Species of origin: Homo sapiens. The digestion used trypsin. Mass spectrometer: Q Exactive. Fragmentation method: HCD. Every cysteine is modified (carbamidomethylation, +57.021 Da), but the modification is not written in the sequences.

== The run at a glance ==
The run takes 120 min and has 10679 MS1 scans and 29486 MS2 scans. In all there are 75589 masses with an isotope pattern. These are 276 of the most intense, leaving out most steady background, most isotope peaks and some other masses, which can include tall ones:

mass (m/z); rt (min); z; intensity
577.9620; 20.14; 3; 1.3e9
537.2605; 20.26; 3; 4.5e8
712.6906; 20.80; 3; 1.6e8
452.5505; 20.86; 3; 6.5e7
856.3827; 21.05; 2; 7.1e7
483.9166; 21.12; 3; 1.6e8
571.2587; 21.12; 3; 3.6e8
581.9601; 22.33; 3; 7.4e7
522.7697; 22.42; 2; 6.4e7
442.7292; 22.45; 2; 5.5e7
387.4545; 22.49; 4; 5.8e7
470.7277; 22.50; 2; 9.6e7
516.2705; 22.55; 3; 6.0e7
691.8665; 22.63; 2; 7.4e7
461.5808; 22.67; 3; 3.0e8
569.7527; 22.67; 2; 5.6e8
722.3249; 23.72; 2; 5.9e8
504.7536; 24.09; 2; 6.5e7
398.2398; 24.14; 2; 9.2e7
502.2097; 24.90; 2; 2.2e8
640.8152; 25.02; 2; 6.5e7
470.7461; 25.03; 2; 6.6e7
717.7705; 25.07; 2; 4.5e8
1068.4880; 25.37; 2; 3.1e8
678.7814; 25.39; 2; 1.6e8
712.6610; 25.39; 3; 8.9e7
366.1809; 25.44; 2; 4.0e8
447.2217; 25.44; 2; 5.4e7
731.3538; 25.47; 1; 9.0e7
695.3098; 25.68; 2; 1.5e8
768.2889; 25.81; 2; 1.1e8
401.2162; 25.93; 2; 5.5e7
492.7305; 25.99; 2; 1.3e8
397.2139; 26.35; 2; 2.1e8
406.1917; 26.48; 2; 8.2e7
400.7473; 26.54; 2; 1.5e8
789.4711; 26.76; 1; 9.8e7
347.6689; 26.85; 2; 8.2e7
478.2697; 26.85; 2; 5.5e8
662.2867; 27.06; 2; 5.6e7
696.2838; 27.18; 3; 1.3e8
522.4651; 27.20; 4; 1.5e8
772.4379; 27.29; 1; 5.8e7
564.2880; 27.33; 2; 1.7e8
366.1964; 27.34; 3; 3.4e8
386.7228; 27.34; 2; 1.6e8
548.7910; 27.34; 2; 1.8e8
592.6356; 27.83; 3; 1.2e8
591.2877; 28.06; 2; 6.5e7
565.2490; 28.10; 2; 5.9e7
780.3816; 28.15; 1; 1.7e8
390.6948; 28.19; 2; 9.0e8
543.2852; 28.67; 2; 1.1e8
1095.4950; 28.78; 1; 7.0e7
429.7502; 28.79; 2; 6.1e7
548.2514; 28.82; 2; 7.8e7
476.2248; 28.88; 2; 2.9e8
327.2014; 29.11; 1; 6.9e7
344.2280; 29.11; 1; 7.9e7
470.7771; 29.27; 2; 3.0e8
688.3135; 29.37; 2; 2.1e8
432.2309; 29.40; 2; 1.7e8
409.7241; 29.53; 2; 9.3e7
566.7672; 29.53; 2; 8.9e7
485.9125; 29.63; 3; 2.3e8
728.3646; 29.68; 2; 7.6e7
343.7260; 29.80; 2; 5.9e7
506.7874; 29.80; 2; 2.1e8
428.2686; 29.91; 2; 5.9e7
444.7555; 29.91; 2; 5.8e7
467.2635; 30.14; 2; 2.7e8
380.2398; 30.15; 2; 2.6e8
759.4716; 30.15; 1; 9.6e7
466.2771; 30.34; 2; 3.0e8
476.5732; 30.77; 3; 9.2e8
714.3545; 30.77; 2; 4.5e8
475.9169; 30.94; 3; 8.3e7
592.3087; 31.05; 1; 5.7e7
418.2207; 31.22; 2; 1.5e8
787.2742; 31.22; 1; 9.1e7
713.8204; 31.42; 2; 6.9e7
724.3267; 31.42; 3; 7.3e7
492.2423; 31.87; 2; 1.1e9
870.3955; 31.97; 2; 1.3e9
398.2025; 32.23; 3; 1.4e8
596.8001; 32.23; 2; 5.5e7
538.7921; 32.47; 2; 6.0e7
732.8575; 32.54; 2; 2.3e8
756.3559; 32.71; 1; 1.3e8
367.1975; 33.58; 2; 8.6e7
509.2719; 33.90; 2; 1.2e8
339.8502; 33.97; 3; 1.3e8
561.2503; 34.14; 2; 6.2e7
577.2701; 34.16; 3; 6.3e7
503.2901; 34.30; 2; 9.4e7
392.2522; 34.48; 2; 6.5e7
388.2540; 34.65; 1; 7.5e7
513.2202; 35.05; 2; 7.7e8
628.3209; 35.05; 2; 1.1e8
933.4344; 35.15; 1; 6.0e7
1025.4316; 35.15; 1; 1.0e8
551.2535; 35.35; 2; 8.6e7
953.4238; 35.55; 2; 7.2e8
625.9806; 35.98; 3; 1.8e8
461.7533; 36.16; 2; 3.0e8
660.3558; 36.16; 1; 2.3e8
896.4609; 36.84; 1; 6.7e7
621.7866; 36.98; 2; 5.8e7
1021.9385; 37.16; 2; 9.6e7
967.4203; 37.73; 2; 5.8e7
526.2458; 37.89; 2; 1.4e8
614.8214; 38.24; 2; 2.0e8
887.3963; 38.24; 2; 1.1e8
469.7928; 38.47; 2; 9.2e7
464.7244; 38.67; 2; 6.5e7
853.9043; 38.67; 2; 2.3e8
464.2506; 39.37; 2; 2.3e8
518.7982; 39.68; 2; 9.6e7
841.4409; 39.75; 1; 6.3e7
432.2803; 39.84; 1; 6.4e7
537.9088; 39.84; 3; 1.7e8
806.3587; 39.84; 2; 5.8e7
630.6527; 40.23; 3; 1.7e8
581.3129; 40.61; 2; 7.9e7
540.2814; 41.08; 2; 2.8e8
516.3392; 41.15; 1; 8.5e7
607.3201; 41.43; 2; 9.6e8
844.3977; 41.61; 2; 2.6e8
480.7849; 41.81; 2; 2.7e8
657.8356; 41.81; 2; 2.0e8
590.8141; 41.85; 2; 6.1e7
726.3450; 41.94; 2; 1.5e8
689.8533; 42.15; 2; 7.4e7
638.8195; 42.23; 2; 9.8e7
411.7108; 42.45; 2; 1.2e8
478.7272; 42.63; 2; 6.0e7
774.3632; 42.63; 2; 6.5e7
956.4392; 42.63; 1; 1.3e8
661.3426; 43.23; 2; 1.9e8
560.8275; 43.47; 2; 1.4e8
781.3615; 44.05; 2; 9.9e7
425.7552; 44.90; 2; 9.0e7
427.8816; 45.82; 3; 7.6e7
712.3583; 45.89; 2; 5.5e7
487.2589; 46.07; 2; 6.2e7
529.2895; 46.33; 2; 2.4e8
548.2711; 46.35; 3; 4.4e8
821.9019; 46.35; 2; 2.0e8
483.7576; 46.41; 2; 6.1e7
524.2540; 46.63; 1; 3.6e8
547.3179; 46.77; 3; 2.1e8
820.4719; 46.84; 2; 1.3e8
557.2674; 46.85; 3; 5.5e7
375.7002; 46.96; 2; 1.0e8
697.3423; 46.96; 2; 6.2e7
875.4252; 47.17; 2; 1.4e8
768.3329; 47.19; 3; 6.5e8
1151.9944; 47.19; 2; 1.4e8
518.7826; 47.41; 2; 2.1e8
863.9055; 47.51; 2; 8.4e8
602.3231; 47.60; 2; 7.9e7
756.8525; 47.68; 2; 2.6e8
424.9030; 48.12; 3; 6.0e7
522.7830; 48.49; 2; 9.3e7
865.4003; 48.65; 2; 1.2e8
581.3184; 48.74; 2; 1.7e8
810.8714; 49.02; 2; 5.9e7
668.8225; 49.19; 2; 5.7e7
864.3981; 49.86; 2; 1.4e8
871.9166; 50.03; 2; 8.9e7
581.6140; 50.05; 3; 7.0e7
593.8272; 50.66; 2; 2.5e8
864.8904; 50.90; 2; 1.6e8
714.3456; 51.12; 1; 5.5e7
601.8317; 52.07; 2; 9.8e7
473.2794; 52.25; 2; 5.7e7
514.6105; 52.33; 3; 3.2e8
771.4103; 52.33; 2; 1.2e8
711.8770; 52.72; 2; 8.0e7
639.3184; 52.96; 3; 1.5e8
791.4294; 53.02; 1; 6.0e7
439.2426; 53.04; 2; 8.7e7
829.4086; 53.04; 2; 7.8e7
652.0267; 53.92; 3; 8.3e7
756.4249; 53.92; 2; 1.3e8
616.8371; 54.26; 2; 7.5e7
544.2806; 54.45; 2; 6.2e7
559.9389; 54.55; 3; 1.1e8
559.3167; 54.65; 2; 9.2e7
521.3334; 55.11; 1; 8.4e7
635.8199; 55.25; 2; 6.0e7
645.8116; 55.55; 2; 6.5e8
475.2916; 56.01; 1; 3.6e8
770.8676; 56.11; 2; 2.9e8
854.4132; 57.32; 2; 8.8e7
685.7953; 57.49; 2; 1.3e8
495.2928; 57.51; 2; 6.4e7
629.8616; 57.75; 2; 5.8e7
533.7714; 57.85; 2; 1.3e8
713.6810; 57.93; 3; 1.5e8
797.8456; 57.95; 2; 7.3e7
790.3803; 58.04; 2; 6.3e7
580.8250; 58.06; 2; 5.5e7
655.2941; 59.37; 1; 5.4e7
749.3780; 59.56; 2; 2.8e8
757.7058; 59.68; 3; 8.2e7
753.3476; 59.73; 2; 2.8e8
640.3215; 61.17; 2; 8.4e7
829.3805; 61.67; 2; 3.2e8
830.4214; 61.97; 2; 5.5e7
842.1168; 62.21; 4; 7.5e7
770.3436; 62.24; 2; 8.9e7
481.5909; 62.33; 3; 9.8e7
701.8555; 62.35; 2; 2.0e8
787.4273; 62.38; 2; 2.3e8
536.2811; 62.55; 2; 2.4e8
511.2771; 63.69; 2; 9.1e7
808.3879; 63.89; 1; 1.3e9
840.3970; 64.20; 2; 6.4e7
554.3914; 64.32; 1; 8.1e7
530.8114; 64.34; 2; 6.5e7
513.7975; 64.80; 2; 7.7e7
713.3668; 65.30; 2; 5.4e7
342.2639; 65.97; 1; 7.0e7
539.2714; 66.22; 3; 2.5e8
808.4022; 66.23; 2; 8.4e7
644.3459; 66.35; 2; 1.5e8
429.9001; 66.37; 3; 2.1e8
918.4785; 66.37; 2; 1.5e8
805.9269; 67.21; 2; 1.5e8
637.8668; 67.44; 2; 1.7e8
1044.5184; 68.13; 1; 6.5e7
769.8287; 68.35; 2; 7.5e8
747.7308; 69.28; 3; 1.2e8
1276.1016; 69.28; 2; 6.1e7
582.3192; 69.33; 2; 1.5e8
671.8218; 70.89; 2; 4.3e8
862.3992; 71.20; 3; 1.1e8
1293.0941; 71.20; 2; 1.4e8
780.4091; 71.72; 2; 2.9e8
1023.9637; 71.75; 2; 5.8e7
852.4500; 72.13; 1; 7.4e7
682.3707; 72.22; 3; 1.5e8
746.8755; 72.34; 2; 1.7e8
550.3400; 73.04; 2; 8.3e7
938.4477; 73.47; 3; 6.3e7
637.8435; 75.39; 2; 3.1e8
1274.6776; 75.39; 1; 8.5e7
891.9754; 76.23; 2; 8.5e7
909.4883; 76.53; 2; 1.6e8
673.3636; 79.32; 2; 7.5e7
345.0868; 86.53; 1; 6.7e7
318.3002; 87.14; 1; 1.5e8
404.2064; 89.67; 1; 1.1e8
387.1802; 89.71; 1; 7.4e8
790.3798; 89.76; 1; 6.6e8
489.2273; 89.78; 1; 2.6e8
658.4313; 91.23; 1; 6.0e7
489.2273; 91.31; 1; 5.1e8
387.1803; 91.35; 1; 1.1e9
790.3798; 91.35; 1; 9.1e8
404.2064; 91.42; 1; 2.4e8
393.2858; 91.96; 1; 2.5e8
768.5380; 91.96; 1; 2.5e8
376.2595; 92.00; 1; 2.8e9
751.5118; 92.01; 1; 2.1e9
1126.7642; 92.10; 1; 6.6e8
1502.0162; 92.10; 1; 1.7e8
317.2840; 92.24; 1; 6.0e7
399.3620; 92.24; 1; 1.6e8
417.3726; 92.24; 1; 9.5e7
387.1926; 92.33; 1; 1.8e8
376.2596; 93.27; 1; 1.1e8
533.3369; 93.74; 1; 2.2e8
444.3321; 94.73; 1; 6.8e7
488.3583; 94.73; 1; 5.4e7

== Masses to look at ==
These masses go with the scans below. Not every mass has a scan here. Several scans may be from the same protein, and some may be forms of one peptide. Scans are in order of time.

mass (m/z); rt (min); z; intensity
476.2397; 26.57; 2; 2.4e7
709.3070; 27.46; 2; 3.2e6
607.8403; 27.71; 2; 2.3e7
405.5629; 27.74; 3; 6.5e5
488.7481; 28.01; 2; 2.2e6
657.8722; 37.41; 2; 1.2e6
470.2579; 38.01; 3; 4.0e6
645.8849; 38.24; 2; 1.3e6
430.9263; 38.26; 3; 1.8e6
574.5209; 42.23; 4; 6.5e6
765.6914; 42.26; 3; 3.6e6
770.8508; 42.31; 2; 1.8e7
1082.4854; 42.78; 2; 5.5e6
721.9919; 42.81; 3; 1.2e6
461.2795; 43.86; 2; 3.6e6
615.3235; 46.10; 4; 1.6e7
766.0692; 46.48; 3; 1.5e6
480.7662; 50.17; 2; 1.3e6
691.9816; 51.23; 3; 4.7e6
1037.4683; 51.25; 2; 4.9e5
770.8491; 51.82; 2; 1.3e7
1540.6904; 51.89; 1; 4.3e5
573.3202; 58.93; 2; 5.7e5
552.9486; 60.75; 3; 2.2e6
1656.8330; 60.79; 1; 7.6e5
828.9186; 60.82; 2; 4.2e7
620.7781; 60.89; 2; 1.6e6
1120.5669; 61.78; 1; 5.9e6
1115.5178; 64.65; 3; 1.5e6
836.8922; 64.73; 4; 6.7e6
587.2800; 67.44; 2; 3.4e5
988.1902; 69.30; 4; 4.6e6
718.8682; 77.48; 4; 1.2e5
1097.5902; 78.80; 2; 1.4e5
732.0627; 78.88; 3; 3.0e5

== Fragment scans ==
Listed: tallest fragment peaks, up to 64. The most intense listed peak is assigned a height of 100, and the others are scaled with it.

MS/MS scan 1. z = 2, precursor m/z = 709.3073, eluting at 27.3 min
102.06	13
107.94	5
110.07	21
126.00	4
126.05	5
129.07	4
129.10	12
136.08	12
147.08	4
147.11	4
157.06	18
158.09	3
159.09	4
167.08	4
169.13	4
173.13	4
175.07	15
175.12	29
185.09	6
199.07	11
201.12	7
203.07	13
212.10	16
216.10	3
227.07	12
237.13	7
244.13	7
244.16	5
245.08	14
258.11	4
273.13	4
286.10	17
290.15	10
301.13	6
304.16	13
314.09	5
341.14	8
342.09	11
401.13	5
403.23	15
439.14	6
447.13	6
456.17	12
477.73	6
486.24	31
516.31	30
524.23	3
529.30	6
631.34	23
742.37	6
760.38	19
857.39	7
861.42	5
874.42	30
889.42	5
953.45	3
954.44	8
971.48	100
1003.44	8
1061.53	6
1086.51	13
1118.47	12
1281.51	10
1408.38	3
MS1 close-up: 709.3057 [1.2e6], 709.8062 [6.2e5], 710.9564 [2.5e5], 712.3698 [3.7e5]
Ranked matches:
1) S[Formyl]SEDPNEDIVER, probability 0.30
2) SS[Formyl]EDPNEDIVER, probability 0.30
3) [Formyl]-SSEDPNEDIVER, probability 0.25
These differ only in where the modification sits.
Peak labels for the leading candidate:
971.48	y8
486.24	y8^2
516.31	y4
874.42	y7
175.12	y1
631.34	y5
760.38	y6
212.10	internal-PN
403.23	y3
175.07	a2
245.08	internal-ED
203.07	b2
102.06	imm(E)
304.16	y2
1086.51	y9
227.07	internal-ED-H2O
456.17	internal-EDPN
954.44	y8-NH3
341.14	internal-PNE
857.39	y7-NH3
742.37	y6-H2O
447.13	b4
477.73	y8-NH3^2
314.09	b3-H2O
158.09	y1-NH3

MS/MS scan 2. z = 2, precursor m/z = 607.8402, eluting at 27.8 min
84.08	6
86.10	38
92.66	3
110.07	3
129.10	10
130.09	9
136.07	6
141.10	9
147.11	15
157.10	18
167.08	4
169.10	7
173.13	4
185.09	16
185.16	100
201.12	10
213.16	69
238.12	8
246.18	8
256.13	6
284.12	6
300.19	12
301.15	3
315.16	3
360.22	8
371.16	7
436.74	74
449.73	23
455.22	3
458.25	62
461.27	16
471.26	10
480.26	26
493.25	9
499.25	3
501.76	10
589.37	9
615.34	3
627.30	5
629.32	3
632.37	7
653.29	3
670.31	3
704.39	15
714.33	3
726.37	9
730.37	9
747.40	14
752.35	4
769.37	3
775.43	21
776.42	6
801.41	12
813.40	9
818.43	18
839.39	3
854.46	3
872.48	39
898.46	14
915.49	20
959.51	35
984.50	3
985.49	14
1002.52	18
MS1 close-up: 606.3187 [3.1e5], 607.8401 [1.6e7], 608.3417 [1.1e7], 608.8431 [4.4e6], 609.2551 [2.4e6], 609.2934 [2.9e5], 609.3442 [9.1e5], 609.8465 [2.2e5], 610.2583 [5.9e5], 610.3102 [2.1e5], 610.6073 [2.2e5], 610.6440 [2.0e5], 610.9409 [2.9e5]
Ranked matches:
1) VLSPADK[Carbamyl]TNVK, probability 0.90
Peak labels:
185.16	a2
213.16	b2
458.25	y8^2
86.10	imm(L/I)
449.73	y8-NH3^2
915.49	y8
818.43	y7
1002.52	y9
157.10	internal-SP-CO
461.27	y4
185.09	internal-SP
147.11	y1
898.46	y8-NH3
747.40	y6
985.49	y9-NH3
300.19	b3
801.41	y7-NH3
129.10	y1-H2O
201.12	internal-LS
501.76	y9^2
493.25	y9-NH3^2
141.10	internal-PA-CO
730.37	y6-NH3
130.09	y1-NH3
238.12	internal-SPA-H2O
360.22	y3
246.18	y2
169.10	internal-PA
632.37	y5
371.16	internal-SPAD
84.08	imm(K-NH3)
284.12	internal-PAD
256.13	internal-SPA
167.08	internal-SP-H2O
173.13	internal-LS-CO
615.34	y5-NH3
315.16	internal-TNV
670.31	internal-PADK[Carbamyl]TN
455.22	internal-PADK[Carbamyl]

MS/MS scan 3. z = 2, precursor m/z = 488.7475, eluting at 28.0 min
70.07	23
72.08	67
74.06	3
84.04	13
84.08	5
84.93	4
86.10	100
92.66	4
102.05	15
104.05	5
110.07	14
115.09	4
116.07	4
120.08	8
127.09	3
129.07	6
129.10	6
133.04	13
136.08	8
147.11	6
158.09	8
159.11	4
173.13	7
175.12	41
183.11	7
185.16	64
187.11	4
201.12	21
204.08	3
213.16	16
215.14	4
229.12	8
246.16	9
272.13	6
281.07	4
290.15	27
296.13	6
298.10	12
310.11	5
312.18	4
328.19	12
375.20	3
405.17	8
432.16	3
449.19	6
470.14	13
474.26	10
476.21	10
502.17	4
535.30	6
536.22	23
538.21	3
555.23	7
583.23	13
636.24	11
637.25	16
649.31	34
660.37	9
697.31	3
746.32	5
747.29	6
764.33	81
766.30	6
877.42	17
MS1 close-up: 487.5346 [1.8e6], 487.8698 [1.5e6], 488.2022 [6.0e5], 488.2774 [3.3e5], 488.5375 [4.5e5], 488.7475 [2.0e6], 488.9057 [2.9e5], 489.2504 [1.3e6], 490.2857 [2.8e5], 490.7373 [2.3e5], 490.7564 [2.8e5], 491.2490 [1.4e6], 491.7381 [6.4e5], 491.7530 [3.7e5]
Ranked matches:
1) VLDLSCNR, probability 0.99
Peak labels:
86.10	imm(L/I)
764.33	y6
72.08	imm(V)
185.16	a2
175.12	y1
649.31	y5
536.22	y4
201.12	internal-LS
877.42	y7
213.16	b2
133.04	imm(C(cam))
328.19	b3
158.09	y1-NH3
229.12	internal-LD
173.13	internal-LS-CO
183.11	internal-LS-H2O
272.13	y2-NH3
449.19	y3
746.32	y6-H2O
432.16	y3-NH3

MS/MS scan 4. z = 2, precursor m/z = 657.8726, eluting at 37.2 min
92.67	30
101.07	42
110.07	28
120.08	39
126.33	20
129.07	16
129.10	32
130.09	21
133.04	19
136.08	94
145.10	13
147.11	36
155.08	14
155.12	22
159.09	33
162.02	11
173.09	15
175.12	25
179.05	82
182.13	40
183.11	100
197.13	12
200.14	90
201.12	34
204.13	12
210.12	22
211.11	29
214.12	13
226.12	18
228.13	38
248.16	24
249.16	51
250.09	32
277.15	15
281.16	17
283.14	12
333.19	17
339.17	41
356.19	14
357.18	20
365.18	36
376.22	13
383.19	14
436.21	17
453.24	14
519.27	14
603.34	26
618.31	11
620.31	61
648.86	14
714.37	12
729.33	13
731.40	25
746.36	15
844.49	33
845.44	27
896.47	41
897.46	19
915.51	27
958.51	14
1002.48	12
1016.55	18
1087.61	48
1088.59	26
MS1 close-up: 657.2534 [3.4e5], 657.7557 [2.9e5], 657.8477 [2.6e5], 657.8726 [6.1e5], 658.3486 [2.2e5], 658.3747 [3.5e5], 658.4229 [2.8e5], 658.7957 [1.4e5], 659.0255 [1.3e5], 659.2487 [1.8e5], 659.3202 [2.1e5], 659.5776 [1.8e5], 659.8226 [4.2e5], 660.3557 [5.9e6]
Ranked matches:
1) QVATALQNLQTK, probability 0.99
Peak labels:
200.14	a2
1087.61	y10
101.07	a1
228.13	b2
147.11	y1
844.49	y7
129.10	y1-H2O
211.11	b2-NH3
915.51	y8
603.34	y5
731.40	y6
248.16	y2
210.12	b2-H2O
130.09	y1-NH3
281.16	b3-H2O
453.24	b5-H2O
356.19	internal-LQN
383.19	b4-NH3
648.86	parent-H2O^2
376.22	y3
714.37	y6-NH3

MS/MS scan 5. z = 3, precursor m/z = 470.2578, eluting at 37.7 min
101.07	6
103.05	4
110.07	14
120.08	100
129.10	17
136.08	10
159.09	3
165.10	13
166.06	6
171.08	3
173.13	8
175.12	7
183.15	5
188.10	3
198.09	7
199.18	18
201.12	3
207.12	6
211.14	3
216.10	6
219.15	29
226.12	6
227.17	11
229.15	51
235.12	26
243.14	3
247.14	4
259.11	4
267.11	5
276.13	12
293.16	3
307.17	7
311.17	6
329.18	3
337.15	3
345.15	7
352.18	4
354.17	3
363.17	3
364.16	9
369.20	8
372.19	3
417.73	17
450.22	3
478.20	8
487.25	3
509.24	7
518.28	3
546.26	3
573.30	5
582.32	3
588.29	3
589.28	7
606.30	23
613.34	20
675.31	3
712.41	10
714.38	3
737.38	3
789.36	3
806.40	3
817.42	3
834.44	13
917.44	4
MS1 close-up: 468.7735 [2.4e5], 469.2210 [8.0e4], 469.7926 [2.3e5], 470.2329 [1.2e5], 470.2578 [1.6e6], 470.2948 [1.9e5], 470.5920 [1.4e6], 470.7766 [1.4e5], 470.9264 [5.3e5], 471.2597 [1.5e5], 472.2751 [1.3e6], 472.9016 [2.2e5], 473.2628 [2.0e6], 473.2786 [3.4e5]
Ranked matches:
1) VFQSLPHENKPL, probability 0.70
Peak labels:
120.08	imm(F)
229.15	y2
219.15	a2
235.12	internal-PH
606.30	internal-PHENK
417.73	y7^2
110.07	imm(H)
834.44	y7
276.13	internal-FQ
364.16	internal-PHE
173.13	internal-SL-CO
369.20	y6^2
478.20	internal-PHEN
198.09	internal-QS-H2O
345.15	internal-FQS-H2O
509.24	internal-HENK
216.10	internal-QS
207.12	internal-PH-CO
311.17	internal-QSL-H2O
101.07	imm(Q)
267.11	internal-HE
573.30	y10-NH3^2
247.14	b2
329.18	internal-QSL
243.14	internal-NK
363.17	internal-FQS
817.42	y7-NH3
188.10	internal-QS-CO
354.17	internal-ENK-H2O
211.14	y2-H2O
372.19	internal-ENK
201.12	internal-SL
582.32	y5-H2O

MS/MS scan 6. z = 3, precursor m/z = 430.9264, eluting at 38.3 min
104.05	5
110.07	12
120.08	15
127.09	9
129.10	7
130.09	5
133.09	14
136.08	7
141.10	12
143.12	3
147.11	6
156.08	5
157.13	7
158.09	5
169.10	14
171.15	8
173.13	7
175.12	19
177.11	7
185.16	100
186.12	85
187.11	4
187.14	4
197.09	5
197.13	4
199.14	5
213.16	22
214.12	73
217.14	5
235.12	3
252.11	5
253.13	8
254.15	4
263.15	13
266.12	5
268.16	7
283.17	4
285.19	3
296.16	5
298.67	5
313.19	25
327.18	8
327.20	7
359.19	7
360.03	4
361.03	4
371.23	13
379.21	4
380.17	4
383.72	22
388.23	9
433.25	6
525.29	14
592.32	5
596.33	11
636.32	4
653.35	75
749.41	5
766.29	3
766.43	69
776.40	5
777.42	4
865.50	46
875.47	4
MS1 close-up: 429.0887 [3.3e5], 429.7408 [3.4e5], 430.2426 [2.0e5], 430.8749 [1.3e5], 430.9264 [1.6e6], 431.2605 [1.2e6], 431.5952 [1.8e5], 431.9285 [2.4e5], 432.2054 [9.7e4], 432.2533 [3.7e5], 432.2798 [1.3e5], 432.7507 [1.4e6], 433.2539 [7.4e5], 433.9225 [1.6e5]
Ranked matches:
1) LVNVVLGAHNVR, probability 0.99
Peak labels:
185.16	a2
186.12	internal-VN-CO
653.35	y6
214.12	internal-VN
766.43	y7
865.50	y8
313.19	internal-VNV
213.16	b2
383.72	y7^2
175.12	y1
525.29	y4
263.15	y4^2
110.07	imm(H)
596.33	y5
388.23	y3
171.15	internal-VV-CO
327.18	y6^2
327.20	b3
433.25	y8^2
199.14	internal-VV
252.11	internal-HN
158.09	y1-NH3
749.41	y7-NH3
298.67	y5^2
266.12	internal-GAH
380.17	internal-GAHN
636.32	y6-NH3
379.21	internal-LGAH

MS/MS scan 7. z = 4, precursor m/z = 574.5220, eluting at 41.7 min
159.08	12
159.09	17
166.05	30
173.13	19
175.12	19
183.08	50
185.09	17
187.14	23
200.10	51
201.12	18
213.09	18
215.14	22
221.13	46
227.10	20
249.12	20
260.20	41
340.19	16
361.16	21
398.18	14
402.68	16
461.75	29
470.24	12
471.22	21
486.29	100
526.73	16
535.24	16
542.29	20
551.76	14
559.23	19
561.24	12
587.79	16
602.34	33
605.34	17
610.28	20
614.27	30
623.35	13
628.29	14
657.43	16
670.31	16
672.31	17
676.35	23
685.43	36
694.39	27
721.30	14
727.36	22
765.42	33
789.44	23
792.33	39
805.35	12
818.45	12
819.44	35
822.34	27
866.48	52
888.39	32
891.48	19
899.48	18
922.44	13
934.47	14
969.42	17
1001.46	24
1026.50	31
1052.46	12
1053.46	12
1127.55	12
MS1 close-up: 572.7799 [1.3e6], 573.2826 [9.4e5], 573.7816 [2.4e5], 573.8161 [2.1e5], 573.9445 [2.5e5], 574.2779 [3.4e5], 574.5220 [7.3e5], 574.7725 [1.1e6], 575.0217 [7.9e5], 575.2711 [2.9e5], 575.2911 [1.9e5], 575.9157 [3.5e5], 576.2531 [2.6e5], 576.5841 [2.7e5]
Ranked matches:
1) AQPWNHGETFTCTAAHPELK, probability 0.90
Peak labels:
486.29	y4
866.48	y8
200.10	b2
183.08	b2-NH3
260.20	y2
792.33	b14-H2O^2
765.42	y7
1026.50	y9
694.39	y6
159.09	imm(W)
605.34	y5-H2O
340.19	internal-PEL
535.24	internal-PWNH
721.30	internal-PWNHGE
398.18	internal-PWN
623.35	y5
1127.55	y10

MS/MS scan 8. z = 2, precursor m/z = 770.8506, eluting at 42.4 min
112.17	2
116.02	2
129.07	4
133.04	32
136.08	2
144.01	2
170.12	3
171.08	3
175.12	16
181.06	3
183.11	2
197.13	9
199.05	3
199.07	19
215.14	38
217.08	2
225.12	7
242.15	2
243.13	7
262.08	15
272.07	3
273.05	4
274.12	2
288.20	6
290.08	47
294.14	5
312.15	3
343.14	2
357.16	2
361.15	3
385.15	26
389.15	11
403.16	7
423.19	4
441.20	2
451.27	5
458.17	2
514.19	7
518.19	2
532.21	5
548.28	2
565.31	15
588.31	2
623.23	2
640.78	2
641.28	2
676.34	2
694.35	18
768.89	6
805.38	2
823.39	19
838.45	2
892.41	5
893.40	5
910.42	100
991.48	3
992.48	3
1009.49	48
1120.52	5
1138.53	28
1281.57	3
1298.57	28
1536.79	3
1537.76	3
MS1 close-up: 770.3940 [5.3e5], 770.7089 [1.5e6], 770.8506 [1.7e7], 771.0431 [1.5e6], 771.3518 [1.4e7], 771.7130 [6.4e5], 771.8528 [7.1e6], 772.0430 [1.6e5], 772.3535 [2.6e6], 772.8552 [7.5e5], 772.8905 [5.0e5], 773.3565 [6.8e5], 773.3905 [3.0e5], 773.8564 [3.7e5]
Ranked matches:
1) EICEVSEENYIR, probability 0.99
Peak labels:
910.42	y7
1009.49	y8
290.08	internal-CE
215.14	a2
133.04	imm(C(cam))
1138.53	y9
1298.57	y10
385.15	b3-H2O
823.39	y6
199.07	internal-SE-H2O
694.35	y5
175.12	y1
262.08	internal-CE-CO
565.31	y4
389.15	internal-CEV
403.16	b3
514.19	b4-H2O
243.13	b2
225.12	b2-H2O
288.20	y2
1120.52	y9-H2O
451.27	y3
892.41	y7-H2O
893.40	y7-NH3
532.21	b4
272.07	internal-CE-H2O
991.48	y8-H2O
548.28	y4-NH3
274.12	internal-IC
805.38	y6-H2O
676.34	y5-H2O
217.08	internal-SE
641.28	y10-NH3^2
640.78	y10-H2O^2
136.08	imm(Y)

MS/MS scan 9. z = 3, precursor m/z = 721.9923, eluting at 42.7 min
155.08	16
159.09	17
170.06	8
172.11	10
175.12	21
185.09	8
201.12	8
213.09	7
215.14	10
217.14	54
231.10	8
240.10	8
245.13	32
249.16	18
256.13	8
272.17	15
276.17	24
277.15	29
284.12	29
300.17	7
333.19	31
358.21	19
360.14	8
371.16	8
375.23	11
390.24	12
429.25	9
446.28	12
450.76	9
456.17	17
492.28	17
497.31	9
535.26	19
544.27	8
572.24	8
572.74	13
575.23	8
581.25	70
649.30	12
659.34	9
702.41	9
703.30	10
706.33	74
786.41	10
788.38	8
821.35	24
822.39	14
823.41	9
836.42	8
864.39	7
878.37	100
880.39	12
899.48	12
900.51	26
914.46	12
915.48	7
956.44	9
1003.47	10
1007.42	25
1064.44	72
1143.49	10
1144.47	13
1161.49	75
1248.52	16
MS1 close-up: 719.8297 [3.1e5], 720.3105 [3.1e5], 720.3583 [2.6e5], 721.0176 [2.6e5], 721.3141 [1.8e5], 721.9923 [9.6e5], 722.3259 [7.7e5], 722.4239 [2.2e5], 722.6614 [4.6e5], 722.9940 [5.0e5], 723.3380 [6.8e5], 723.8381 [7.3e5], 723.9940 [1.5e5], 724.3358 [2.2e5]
Ranked matches:
1) MLLATEEQSPGEGDGNCVTR, probability 0.99
Peak labels:
878.37	y8
1161.49	y11
706.33	y6
1064.44	y10
581.25	y11^2
217.14	a2
245.13	b2
284.12	internal-PGE
1007.42	y9
821.35	y7
276.17	y2
175.12	y1
358.21	b3
535.26	y4
456.17	internal-PGEGD
155.08	internal-PG
1248.52	y12
572.74	y11-NH3^2
1144.47	y11-NH3
649.30	y5
375.23	y3
1143.49	y11-H2O
1003.47	b9
429.25	b4
659.34	b6
231.10	internal-TE
788.38	b7
572.24	y11-H2O^2
371.16	internal-SPGE
185.09	internal-SP
201.12	internal-VT
360.14	internal-TEE
213.09	internal-TE-H2O

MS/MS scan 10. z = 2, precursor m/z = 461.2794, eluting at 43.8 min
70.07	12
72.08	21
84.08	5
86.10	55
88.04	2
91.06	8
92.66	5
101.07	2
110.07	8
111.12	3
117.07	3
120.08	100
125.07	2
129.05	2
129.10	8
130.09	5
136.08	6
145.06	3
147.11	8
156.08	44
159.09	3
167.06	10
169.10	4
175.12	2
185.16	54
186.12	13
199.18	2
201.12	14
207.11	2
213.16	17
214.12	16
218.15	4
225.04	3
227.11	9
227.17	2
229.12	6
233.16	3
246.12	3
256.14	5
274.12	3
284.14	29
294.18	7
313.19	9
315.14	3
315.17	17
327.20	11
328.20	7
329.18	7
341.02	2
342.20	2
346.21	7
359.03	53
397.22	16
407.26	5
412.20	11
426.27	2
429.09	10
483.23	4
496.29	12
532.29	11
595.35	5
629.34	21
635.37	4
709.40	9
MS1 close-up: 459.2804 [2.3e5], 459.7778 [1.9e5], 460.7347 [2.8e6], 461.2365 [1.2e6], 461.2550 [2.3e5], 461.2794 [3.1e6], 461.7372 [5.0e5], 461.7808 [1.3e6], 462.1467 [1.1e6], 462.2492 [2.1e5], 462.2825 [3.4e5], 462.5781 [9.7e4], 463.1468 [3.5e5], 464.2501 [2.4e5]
Compared with scan 6, the neutral mass is about 369.21 Da lighter. Recurring here: that scan's b2 and b3. Moved by the same mass: that scan's y4 to 156.08 (y1 here), y5 to 227.11 (y2 here), y6 to 284.14 (y3 here), y7 to 397.22 (y4 here), y8 to 496.29 (y5 here).
Ranked matches:
1) LVNVVLGAH, probability 0.99
Peak labels:
86.10	imm(L/I)
185.16	a2
156.08	y1
284.14	y3
72.08	imm(V)
213.16	b2
397.22	y4
496.29	y5
327.20	b3
313.19	internal-VNV
709.40	y7
227.11	y2
110.07	imm(H)
595.35	y6
426.27	b4

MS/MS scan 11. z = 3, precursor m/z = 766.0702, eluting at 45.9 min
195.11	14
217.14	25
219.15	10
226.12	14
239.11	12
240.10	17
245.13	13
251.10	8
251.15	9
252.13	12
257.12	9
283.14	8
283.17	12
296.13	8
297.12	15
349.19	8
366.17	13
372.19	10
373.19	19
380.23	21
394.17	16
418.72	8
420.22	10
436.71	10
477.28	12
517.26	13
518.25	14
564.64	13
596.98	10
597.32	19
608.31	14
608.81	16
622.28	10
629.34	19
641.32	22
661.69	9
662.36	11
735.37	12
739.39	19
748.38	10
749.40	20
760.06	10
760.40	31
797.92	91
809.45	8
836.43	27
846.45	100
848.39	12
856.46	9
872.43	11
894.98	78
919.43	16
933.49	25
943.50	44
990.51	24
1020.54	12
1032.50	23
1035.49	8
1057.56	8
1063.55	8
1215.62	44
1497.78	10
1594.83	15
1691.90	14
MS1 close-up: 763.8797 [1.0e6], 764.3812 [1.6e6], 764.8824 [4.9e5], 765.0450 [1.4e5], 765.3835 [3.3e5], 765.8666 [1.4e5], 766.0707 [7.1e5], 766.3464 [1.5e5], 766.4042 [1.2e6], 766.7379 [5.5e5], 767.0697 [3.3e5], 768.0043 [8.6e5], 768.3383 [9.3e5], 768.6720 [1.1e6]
Ranked matches: unidentified

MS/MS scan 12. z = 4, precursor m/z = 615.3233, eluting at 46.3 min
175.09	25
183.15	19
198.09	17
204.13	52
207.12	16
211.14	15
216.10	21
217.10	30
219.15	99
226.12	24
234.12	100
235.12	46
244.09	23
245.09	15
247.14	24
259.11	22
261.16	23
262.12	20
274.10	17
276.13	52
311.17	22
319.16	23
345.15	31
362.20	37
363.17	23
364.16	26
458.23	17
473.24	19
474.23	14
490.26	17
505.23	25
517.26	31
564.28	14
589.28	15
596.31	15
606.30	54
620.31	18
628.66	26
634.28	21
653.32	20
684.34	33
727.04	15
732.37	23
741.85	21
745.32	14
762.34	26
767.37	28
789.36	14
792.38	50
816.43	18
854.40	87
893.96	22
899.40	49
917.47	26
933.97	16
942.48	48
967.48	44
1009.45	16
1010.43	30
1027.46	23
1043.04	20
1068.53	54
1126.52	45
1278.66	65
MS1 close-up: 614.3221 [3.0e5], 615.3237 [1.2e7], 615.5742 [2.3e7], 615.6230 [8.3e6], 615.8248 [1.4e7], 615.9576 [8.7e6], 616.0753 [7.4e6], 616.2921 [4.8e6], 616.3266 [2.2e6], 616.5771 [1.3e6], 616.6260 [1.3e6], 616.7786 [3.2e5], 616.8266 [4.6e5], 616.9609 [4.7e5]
Ranked matches:
1) VFQSLPHENKPLTLSNYQTNK, probability 0.99
Peak labels:
219.15	a2
854.40	y7
1278.66	y11
606.30	internal-PHENK
1068.53	y9
942.48	y16^2
967.48	y8
362.20	y3
767.37	y6
628.66	y16^3
364.16	internal-PHE
247.14	b2
261.16	y2
363.17	internal-FQS
893.96	y15^2
653.32	y5
473.24	y4-NH3
490.26	y4
933.97	y16-NH3^2
596.31	y15^3

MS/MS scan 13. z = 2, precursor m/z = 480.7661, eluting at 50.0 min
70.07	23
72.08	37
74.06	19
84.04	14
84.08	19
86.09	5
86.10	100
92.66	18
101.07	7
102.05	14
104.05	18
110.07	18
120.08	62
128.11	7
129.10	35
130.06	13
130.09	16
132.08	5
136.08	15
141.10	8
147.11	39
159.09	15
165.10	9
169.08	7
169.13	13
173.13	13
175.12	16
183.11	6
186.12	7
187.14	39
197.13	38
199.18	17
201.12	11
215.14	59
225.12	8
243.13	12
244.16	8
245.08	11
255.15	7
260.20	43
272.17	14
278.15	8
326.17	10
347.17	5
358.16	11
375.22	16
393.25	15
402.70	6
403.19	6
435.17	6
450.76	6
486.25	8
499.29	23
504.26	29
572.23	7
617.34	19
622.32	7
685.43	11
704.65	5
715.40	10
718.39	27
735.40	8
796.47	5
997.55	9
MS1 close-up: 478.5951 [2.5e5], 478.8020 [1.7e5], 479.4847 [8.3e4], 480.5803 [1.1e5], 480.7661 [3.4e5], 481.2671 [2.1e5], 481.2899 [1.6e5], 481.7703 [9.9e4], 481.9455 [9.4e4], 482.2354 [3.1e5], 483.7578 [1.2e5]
Ranked matches:
1) ELTLEDLK, probability 0.99
Peak labels:
86.10	imm(L/I)
215.14	a2
260.20	y2
147.11	y1
129.10	y1-H2O
504.26	y4
718.39	y6
74.06	imm(T)
84.08	imm(K-NH3)
617.34	y5
130.09	y1-NH3
375.22	y3
84.04	imm(E-H2O)
102.05	a1
243.13	b2
358.16	internal-LED
326.17	b3-H2O
225.12	b2-H2O
486.25	y4-H2O

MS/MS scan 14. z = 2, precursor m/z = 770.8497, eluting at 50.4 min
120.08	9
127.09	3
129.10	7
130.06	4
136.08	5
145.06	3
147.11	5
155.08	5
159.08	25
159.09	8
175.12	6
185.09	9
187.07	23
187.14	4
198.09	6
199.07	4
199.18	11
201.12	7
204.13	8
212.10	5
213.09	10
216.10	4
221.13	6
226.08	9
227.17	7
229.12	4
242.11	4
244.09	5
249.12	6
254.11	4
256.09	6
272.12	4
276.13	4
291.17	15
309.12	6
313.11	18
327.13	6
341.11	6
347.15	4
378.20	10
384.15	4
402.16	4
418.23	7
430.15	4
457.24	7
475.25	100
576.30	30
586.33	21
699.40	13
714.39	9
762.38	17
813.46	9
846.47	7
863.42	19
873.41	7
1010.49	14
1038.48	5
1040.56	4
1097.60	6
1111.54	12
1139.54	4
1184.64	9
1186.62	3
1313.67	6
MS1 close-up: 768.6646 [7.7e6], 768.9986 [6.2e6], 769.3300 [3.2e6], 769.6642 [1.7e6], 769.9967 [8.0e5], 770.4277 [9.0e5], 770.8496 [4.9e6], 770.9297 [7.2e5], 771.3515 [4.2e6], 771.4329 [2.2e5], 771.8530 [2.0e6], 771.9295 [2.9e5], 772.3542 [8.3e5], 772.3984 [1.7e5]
Ranked matches:
1) DASGAT[Formyl]FTWTPSSGK, probability 0.90
Peak labels:
475.25	y5
576.30	y6
159.08	a2
187.07	b2
863.42	y8
313.11	b4-H2O
762.38	y7
291.17	y3
1010.49	y9
378.20	y4
185.09	internal-PS
120.08	imm(F)
159.09	imm(W)
204.13	y2
457.24	y5-H2O
129.10	y1-H2O
198.09	internal-ASG-H2O
256.09	b3-H2O
249.12	internal-FT
221.13	internal-FT-CO
147.11	y1
1139.54	y10
384.15	b5-H2O
402.16	b5
216.10	internal-ASG
254.11	internal-PSS-H2O
272.12	internal-PSS
145.06	internal-SG

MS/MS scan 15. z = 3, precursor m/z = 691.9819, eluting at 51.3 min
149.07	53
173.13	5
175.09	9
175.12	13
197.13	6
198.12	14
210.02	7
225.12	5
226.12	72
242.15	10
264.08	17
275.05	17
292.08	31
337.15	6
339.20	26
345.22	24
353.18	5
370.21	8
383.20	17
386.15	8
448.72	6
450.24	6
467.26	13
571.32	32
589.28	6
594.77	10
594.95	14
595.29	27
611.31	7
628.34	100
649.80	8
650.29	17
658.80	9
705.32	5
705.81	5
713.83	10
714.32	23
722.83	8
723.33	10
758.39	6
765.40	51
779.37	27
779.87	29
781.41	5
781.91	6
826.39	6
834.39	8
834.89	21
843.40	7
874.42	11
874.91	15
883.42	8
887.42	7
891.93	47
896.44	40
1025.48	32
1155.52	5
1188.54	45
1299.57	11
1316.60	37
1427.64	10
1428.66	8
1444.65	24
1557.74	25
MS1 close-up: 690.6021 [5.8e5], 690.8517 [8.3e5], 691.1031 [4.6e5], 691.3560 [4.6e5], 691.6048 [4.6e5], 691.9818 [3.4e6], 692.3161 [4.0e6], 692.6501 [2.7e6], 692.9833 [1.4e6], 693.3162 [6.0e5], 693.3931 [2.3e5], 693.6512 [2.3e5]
Ranked matches:
1) MCPQLQQYEMHGPEGLR, probability 0.99
Peak labels:
628.34	y6
226.12	internal-PQ
765.40	y7
891.93	y15^2
1188.54	y10
896.44	y8
1316.60	y11
571.32	y5
1025.48	y9
292.08	b2
779.87	y13^2 isotope
595.29	y15^3 isotope
779.37	y13^2
339.20	internal-PQL
1557.74	y13
345.22	y3
1444.65	y12
714.32	y12-NH3^2
834.89	y14-NH3^2
383.20	y7^2
264.08	a2
650.29	y11-NH3^2
594.95	y15^3
198.12	internal-PQ-CO
467.26	internal-PQLQ
175.12	y1
1299.57	y11-NH3
242.15	internal-QL
713.83	y12-H2O^2
594.77	y10^2
1427.64	y12-NH3
723.33	y12^2 isotope
658.80	y11^2
386.15	internal-CPQ
722.83	y12^2
370.21	internal-QLQ
883.42	y15-NH3^2
649.80	y11-H2O^2
834.39	y14-H2O^2
843.40	y14^2
611.31	y6-NH3
758.39	internal-PQLQQY
448.72	y8^2

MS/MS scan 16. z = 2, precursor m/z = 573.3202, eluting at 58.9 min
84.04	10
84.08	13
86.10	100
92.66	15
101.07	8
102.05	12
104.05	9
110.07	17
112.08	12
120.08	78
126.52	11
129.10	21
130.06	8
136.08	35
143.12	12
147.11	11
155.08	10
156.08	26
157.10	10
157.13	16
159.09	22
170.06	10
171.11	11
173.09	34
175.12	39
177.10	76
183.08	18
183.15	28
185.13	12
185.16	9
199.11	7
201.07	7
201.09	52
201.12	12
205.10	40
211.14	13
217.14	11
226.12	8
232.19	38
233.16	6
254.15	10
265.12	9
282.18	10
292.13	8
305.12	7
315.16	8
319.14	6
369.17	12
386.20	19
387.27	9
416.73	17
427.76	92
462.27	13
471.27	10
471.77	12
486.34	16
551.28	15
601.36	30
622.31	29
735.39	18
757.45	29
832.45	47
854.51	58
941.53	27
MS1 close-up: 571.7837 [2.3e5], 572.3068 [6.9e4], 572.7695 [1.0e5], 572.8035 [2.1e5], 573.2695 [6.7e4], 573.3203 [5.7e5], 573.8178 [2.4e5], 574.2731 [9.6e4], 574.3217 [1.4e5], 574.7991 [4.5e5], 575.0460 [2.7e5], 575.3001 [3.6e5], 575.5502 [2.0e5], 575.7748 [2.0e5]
Ranked matches:
1) GFSPK[Formyl]DVLVR, probability 0.90
Peak labels:
86.10	imm(L/I)
427.76	y7^2
120.08	imm(F)
177.10	a2
854.51	y7
205.10	b2
175.12	y1
601.36	y5
757.45	y6
941.53	y8
486.34	y4
462.27	y8-H2O^2
369.17	internal-PK[Formyl]D
471.77	y8^2 isotope
254.15	internal-PK[Formyl]
471.27	y8^2
387.27	y3
292.13	b3

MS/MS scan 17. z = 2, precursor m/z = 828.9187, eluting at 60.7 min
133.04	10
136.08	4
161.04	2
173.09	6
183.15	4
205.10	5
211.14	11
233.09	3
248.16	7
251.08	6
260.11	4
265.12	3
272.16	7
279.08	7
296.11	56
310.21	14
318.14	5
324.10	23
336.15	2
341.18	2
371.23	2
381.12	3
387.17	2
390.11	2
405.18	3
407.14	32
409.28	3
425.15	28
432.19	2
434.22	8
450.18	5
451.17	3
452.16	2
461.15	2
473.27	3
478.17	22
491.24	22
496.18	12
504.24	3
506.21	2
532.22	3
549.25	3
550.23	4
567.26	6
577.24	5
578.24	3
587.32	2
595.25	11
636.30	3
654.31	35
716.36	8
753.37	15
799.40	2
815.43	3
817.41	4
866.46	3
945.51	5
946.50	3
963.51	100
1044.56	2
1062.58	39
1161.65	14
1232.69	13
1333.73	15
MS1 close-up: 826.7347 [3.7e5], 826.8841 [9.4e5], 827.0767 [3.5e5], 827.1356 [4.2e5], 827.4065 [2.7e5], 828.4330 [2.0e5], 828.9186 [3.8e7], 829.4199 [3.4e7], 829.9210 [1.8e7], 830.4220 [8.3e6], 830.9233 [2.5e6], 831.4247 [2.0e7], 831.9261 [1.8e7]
Ranked matches:
1) CYTAVVPLVYGGETK, probability 0.99
Peak labels:
963.51	y9
296.11	a2
1062.58	y10
654.31	y6
407.14	b3-H2O
425.15	b3
324.10	b2
478.17	b4-H2O
491.24	y5
753.37	y7
1333.73	y13
1161.65	y11
310.21	internal-VPL
1232.69	y12
496.18	b4
211.14	internal-PL
595.25	b5
133.04	a1
434.22	y4
248.16	y2
272.16	internal-TAV
173.09	internal-TA
567.26	a5
577.24	b5-H2O
318.14	internal-YTA-H2O
183.15	internal-PL-CO
136.08	imm(Y)
265.12	internal-YT
636.30	y6-H2O
409.28	internal-VVPL
473.27	internal-PLVY
866.46	y8
1044.56	y10-H2O
587.32	internal-PLVYGG
336.15	internal-YTA
371.23	internal-TAVV

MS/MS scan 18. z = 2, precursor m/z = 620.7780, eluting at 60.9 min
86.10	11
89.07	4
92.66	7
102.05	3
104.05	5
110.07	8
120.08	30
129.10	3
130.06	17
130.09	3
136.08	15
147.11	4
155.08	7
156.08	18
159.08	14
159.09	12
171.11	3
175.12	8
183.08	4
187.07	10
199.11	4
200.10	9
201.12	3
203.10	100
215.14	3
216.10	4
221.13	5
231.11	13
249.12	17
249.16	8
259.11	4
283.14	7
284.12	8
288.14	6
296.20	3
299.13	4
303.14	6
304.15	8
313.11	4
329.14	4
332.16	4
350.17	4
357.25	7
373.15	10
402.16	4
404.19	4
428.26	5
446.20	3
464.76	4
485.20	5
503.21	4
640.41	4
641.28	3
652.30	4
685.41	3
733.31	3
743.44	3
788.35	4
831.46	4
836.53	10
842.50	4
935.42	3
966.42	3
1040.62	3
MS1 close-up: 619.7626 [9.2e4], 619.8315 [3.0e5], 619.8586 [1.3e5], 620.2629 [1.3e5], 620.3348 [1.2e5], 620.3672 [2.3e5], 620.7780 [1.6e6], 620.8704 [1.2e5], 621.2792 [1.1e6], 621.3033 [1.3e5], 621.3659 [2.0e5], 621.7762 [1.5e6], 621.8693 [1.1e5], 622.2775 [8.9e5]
Ranked matches:
1) DASGATFTWTPS, probability 0.80
Peak labels:
203.10	y2
120.08	imm(F)
159.08	a2
159.09	imm(W)
187.07	b2
304.15	y3
485.20	b6-H2O
332.16	internal-TFT-H2O
216.10	internal-ASG
503.21	b6
313.11	b4-H2O
402.16	b5
350.17	internal-TFT
733.31	b8-H2O

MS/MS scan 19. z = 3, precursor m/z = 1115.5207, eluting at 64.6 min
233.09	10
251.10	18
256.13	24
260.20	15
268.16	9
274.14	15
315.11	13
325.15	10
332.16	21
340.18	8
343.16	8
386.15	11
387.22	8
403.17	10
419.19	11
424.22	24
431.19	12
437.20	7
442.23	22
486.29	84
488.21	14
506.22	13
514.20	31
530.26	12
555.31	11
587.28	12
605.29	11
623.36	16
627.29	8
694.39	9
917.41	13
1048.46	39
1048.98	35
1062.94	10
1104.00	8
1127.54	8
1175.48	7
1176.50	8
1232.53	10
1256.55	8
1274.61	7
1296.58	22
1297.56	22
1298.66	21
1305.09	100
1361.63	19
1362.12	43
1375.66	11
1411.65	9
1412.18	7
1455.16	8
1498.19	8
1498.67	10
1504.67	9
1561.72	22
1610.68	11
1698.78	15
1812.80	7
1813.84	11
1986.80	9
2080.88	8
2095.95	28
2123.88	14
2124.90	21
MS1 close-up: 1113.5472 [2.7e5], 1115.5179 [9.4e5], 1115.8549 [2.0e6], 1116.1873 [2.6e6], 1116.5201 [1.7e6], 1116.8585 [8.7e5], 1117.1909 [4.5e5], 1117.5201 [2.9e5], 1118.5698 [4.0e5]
Compared with scan 7, the neutral mass is about 1049.48 Da heavier. Recurring here: that scan's y2, y4, y5, y6 and y10.
Ranked matches:
1) YSVSSVLPGCAQPWNHGETFTCTAAHPELK, probability 0.99
Peak labels:
1305.09	y23^2
486.29	y4
1362.12	y24^2 isotope
514.20	internal-PGCAQ
2095.95	y18
256.13	internal-SVS-H2O
1296.58	y23-NH3^2
1561.72	y14
332.16	b3-H2O
1361.63	y24^2
251.10	b2
623.36	y5
1698.78	y15
260.20	y2
274.14	internal-SVS
315.11	internal-PGC
506.22	b5-H2O
1375.66	y12
419.19	b4-H2O
605.29	b6-H2O
386.15	internal-PGCA
233.09	b2-H2O
694.39	y6
268.16	internal-LPG
1104.00	y19-NH3^2
340.18	internal-PEL
1127.54	y10
1498.19	y27^2
1256.55	y22^2
387.22	internal-SSVL
1274.61	y11
1812.80	y16
437.20	b4

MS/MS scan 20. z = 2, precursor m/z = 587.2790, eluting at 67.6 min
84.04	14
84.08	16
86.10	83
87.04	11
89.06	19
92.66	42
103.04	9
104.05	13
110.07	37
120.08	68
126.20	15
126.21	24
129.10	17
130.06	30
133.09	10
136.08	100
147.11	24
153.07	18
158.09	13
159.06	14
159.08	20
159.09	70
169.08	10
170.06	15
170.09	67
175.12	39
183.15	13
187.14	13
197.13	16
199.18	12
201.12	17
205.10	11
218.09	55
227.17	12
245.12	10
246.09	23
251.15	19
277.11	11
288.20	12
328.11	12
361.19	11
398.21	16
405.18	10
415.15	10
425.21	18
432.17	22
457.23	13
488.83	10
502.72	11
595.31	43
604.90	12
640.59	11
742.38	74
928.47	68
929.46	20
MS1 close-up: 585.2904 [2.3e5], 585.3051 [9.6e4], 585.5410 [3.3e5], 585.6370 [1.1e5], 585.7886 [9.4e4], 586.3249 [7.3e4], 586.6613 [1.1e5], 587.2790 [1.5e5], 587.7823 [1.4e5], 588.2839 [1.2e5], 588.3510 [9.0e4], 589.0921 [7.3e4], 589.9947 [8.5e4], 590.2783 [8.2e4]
Ranked matches:
1) NMWFGLYSR, probability 0.99
Peak labels:
136.08	imm(Y)
86.10	imm(L/I)
742.38	y6
159.09	imm(W)
928.47	y7
120.08	imm(F)
218.09	a2
595.31	y5
175.12	y1
246.09	b2
432.17	b3
425.21	y3
104.05	imm(M)
158.09	y1-NH3
205.10	internal-FG
415.15	b3-NH3
245.12	y2-NH3

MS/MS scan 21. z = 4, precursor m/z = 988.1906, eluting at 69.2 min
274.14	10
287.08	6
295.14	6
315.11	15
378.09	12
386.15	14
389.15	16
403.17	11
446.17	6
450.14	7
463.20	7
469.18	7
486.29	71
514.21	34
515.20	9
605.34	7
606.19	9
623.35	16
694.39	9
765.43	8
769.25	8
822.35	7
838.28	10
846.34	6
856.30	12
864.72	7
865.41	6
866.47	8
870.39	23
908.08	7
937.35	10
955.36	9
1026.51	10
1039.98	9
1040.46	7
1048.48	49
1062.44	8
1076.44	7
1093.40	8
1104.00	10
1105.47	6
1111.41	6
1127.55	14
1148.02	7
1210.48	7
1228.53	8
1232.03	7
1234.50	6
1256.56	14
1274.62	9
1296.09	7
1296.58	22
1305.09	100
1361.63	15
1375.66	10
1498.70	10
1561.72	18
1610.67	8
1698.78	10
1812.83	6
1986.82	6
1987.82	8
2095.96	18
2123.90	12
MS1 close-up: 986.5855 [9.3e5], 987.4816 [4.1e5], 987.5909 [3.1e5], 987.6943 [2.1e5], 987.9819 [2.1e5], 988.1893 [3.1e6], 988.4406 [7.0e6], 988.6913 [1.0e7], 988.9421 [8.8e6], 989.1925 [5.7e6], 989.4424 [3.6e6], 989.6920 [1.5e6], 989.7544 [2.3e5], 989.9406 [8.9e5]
Against scan 19, the neutral mass is about 605.19 Da heavier. Recurring here: scan 19's y12, y14, y15, y16, y18, y22^2, y23^2 and y24^2. Shifted by that mass: scan 19's b2 to 856.30 (b7 here).
Ranked matches:
1) DLCGCYSVSSVLPGCAQPWNHGETFTCTAAHPELK, probability 0.99
Peak labels:
1305.09	y23^2
486.29	y4
1048.48	y18^2
514.21	internal-PGCAQ
870.39	y23^3
1296.58	y23-NH3^2
2095.96	y18
1561.72	y14
389.15	b3
623.35	y5
315.11	internal-PGC
1361.63	y24^2
1256.56	y22^2
1127.55	y10
386.15	internal-PGCA
856.30	b7
378.09	internal-CGC
838.28	b7-H2O
1104.00	y19-NH3^2
274.14	internal-SVS
1698.78	y15
1375.66	y12
937.35	b8-H2O
1026.51	y9
694.39	y6
1039.98	y18-NH3^2
1274.62	y11
606.19	b5
955.36	b8
765.43	y7
769.25	b6
866.47	y8
908.08	y24^3
1296.09	y23-H2O^2
1210.48	b11-H2O
605.34	y5-H2O
1148.02	y20^2
1812.83	y16
1111.41	b10-H2O
446.17	b4

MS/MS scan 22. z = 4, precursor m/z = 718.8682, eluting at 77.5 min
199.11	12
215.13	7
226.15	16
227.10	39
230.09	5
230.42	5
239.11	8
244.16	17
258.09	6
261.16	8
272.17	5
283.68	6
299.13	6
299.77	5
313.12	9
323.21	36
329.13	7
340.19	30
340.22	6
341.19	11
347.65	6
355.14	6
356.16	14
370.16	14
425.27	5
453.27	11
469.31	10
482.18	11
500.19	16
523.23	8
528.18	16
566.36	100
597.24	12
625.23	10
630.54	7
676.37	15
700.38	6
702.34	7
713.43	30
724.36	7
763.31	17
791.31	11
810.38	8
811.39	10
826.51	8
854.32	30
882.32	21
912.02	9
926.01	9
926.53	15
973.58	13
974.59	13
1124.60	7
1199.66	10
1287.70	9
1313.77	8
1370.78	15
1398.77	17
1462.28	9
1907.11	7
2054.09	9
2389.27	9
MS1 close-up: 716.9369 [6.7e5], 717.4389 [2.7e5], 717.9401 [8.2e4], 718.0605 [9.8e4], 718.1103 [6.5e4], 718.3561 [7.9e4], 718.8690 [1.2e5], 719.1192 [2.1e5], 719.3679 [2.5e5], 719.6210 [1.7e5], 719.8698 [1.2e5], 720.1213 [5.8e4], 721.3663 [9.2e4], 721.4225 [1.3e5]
Ranked matches:
1) THTCPPCPAPELLGGPS[Formyl]VFLFPPKPK, probability 0.65
2) THT[Formyl]CPPCPAPELLGGPSVFLFPPKPK, probability 0.05
These differ only in where the modification sits.
Peak labels for the leading candidate:
566.36	y5
323.21	internal-PPK
713.43	y6
854.32	b7
340.19	internal-PEL
1398.77	y13
244.16	y2
226.15	y2-H2O
500.19	b4
973.58	y8
597.24	b5
453.27	internal-PELL
482.18	b4-H2O
469.31	y4
926.01	y17^2
523.23	internal-PPCPA
826.51	y7
239.11	b2
329.13	internal-CPA
355.14	internal-CPP
347.65	b6^2
299.13	b5^2
283.68	y5^2

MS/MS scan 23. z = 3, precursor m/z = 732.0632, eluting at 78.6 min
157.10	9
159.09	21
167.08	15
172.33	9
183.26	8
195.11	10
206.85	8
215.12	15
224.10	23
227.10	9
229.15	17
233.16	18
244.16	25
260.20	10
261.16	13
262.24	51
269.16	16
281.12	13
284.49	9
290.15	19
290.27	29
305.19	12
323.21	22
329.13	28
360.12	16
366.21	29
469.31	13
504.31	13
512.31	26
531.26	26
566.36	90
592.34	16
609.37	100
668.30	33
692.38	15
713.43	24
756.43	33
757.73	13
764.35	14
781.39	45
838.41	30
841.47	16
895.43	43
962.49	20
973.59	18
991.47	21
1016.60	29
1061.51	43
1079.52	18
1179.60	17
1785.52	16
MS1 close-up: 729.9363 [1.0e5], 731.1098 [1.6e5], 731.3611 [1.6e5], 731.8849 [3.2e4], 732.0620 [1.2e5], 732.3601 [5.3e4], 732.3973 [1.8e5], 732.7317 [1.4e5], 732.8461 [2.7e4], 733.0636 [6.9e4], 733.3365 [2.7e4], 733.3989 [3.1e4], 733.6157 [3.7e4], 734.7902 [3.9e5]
Ranked matches:
1) CPAPELLGGPSVFLFPPK[Carbamyl]PK, probability 0.90
Peak labels:
609.37	y5
781.39	b7
1061.51	b11-H2O
895.43	b9
668.30	b6
756.43	y6
838.41	b8
366.21	internal-PPK[Carbamyl]
329.13	b3
512.31	y4
244.16	y2
1079.52	b11
233.16	internal-FL-CO
269.16	internal-PK[Carbamyl]
592.34	y5-NH3
261.16	internal-FL
305.19	y5^2
195.11	internal-PP
227.10	internal-PE

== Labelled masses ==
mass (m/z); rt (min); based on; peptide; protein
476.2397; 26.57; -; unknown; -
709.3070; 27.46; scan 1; S[Formyl]SEDPNEDIVER (site uncertain); JCHAIN
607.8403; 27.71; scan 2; VLSPADK[Carbamyl]TNVK; HBA1 (or a close relative)
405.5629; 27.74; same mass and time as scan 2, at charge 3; VLSPADK[Carbamyl]TNVK; HBA1 (or a close relative)
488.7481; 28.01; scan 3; VLDLSCNR; CD14
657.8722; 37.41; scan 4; QVATALQNLQTK; VCL
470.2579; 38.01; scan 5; VFQSLPHENKPL (uncertain); CSTB, if the peptide is right
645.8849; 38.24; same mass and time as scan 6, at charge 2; LVNVVLGAHNVR; PRTN3
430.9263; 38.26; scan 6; LVNVVLGAHNVR; PRTN3
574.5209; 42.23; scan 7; AQPWNHGETFTCTAAHPELK; Immunoglobulin alpha-2 heavy chain (P0DOX2) (or a close relative)
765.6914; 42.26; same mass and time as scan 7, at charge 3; AQPWNHGETFTCTAAHPELK; Immunoglobulin alpha-2 heavy chain (P0DOX2) (or a close relative)
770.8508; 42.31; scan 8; EICEVSEENYIR; TCN1
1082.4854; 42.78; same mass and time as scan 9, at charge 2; MLLATEEQSPGEGDGNCVTR; CP
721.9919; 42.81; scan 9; MLLATEEQSPGEGDGNCVTR; CP
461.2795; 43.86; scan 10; LVNVVLGAH; PRTN3
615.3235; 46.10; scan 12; VFQSLPHENKPLTLSNYQTNK; CSTB
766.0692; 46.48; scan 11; unknown; -
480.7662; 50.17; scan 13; ELTLEDLK; CD14
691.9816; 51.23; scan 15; MCPQLQQYEMHGPEGLR; A2M
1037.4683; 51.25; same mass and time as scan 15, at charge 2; MCPQLQQYEMHGPEGLR; A2M
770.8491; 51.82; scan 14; DASGAT[Formyl]FTWTPSSGK; Immunoglobulin alpha-2 heavy chain (P0DOX2) (or a close relative)
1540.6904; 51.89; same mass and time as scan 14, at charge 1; DASGAT[Formyl]FTWTPSSGK; Immunoglobulin alpha-2 heavy chain (P0DOX2) (or a close relative)
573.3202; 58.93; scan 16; GFSPK[Formyl]DVLVR; Immunoglobulin alpha-2 heavy chain (P0DOX2) (or a close relative)
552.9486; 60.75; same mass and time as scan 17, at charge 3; CYTAVVPLVYGGETK; JCHAIN
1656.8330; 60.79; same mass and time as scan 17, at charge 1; CYTAVVPLVYGGETK; JCHAIN
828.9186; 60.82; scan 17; CYTAVVPLVYGGETK; JCHAIN
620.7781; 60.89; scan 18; DASGATFTWTPS (uncertain); Immunoglobulin alpha-2 heavy chain (P0DOX2) (or a close relative), if the peptide is right
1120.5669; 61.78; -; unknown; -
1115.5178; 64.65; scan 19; YSVSSVLPGCAQPWNHGETFTCTAAHPELK; Immunoglobulin alpha-2 heavy chain (P0DOX2) (or a close relative)
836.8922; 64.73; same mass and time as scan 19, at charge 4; YSVSSVLPGCAQPWNHGETFTCTAAHPELK; Immunoglobulin alpha-2 heavy chain (P0DOX2) (or a close relative)
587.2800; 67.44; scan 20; NMWFGLYSR; ENDOU
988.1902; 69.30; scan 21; DLCGCYSVSSVLPGCAQPWNHGETFTCTAAHPELK; Immunoglobulin alpha-2 heavy chain (P0DOX2) (or a close relative)
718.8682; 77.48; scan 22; THTCPPCPAPELLGGPS[Formyl]VFLFPPKPK (uncertain); Immunoglobulin gamma-1 heavy chain (P0DOX5) (or a close relative), if the peptide is right
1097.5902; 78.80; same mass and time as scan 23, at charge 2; CPAPELLGGPSVFLFPPK[Carbamyl]PK; Immunoglobulin gamma-1 heavy chain (P0DOX5) (or a close relative)
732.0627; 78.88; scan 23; CPAPELLGGPSVFLFPPK[Carbamyl]PK; Immunoglobulin gamma-1 heavy chain (P0DOX5) (or a close relative)

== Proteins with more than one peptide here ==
- Scans 1 and 17: 2 peptides of Immunoglobulin J chain (JCHAIN, P01591). These scans cover residues 47-58 and 131-145 of its 159 residues.
- Scans 3 and 13: 2 peptides of Monocyte differentiation antigen CD14 (CD14, P08571). These scans cover residues 120-127 and 301-308 of its 375 residues.
- Scans 6 and 10: 2 peptides of Myeloblastin (PRTN3, P24158). These scans cover residues 80-91 of its 256 residues.
- Scans 7, 14, 16, 19 and 21: 5 peptides of Immunoglobulin alpha-2 heavy chain (P0DOX2). These scans cover residues 256-270, 280-314 and 356-365 of its 455 residues. Each could also come from a close relative. Scan 18 may belong here too.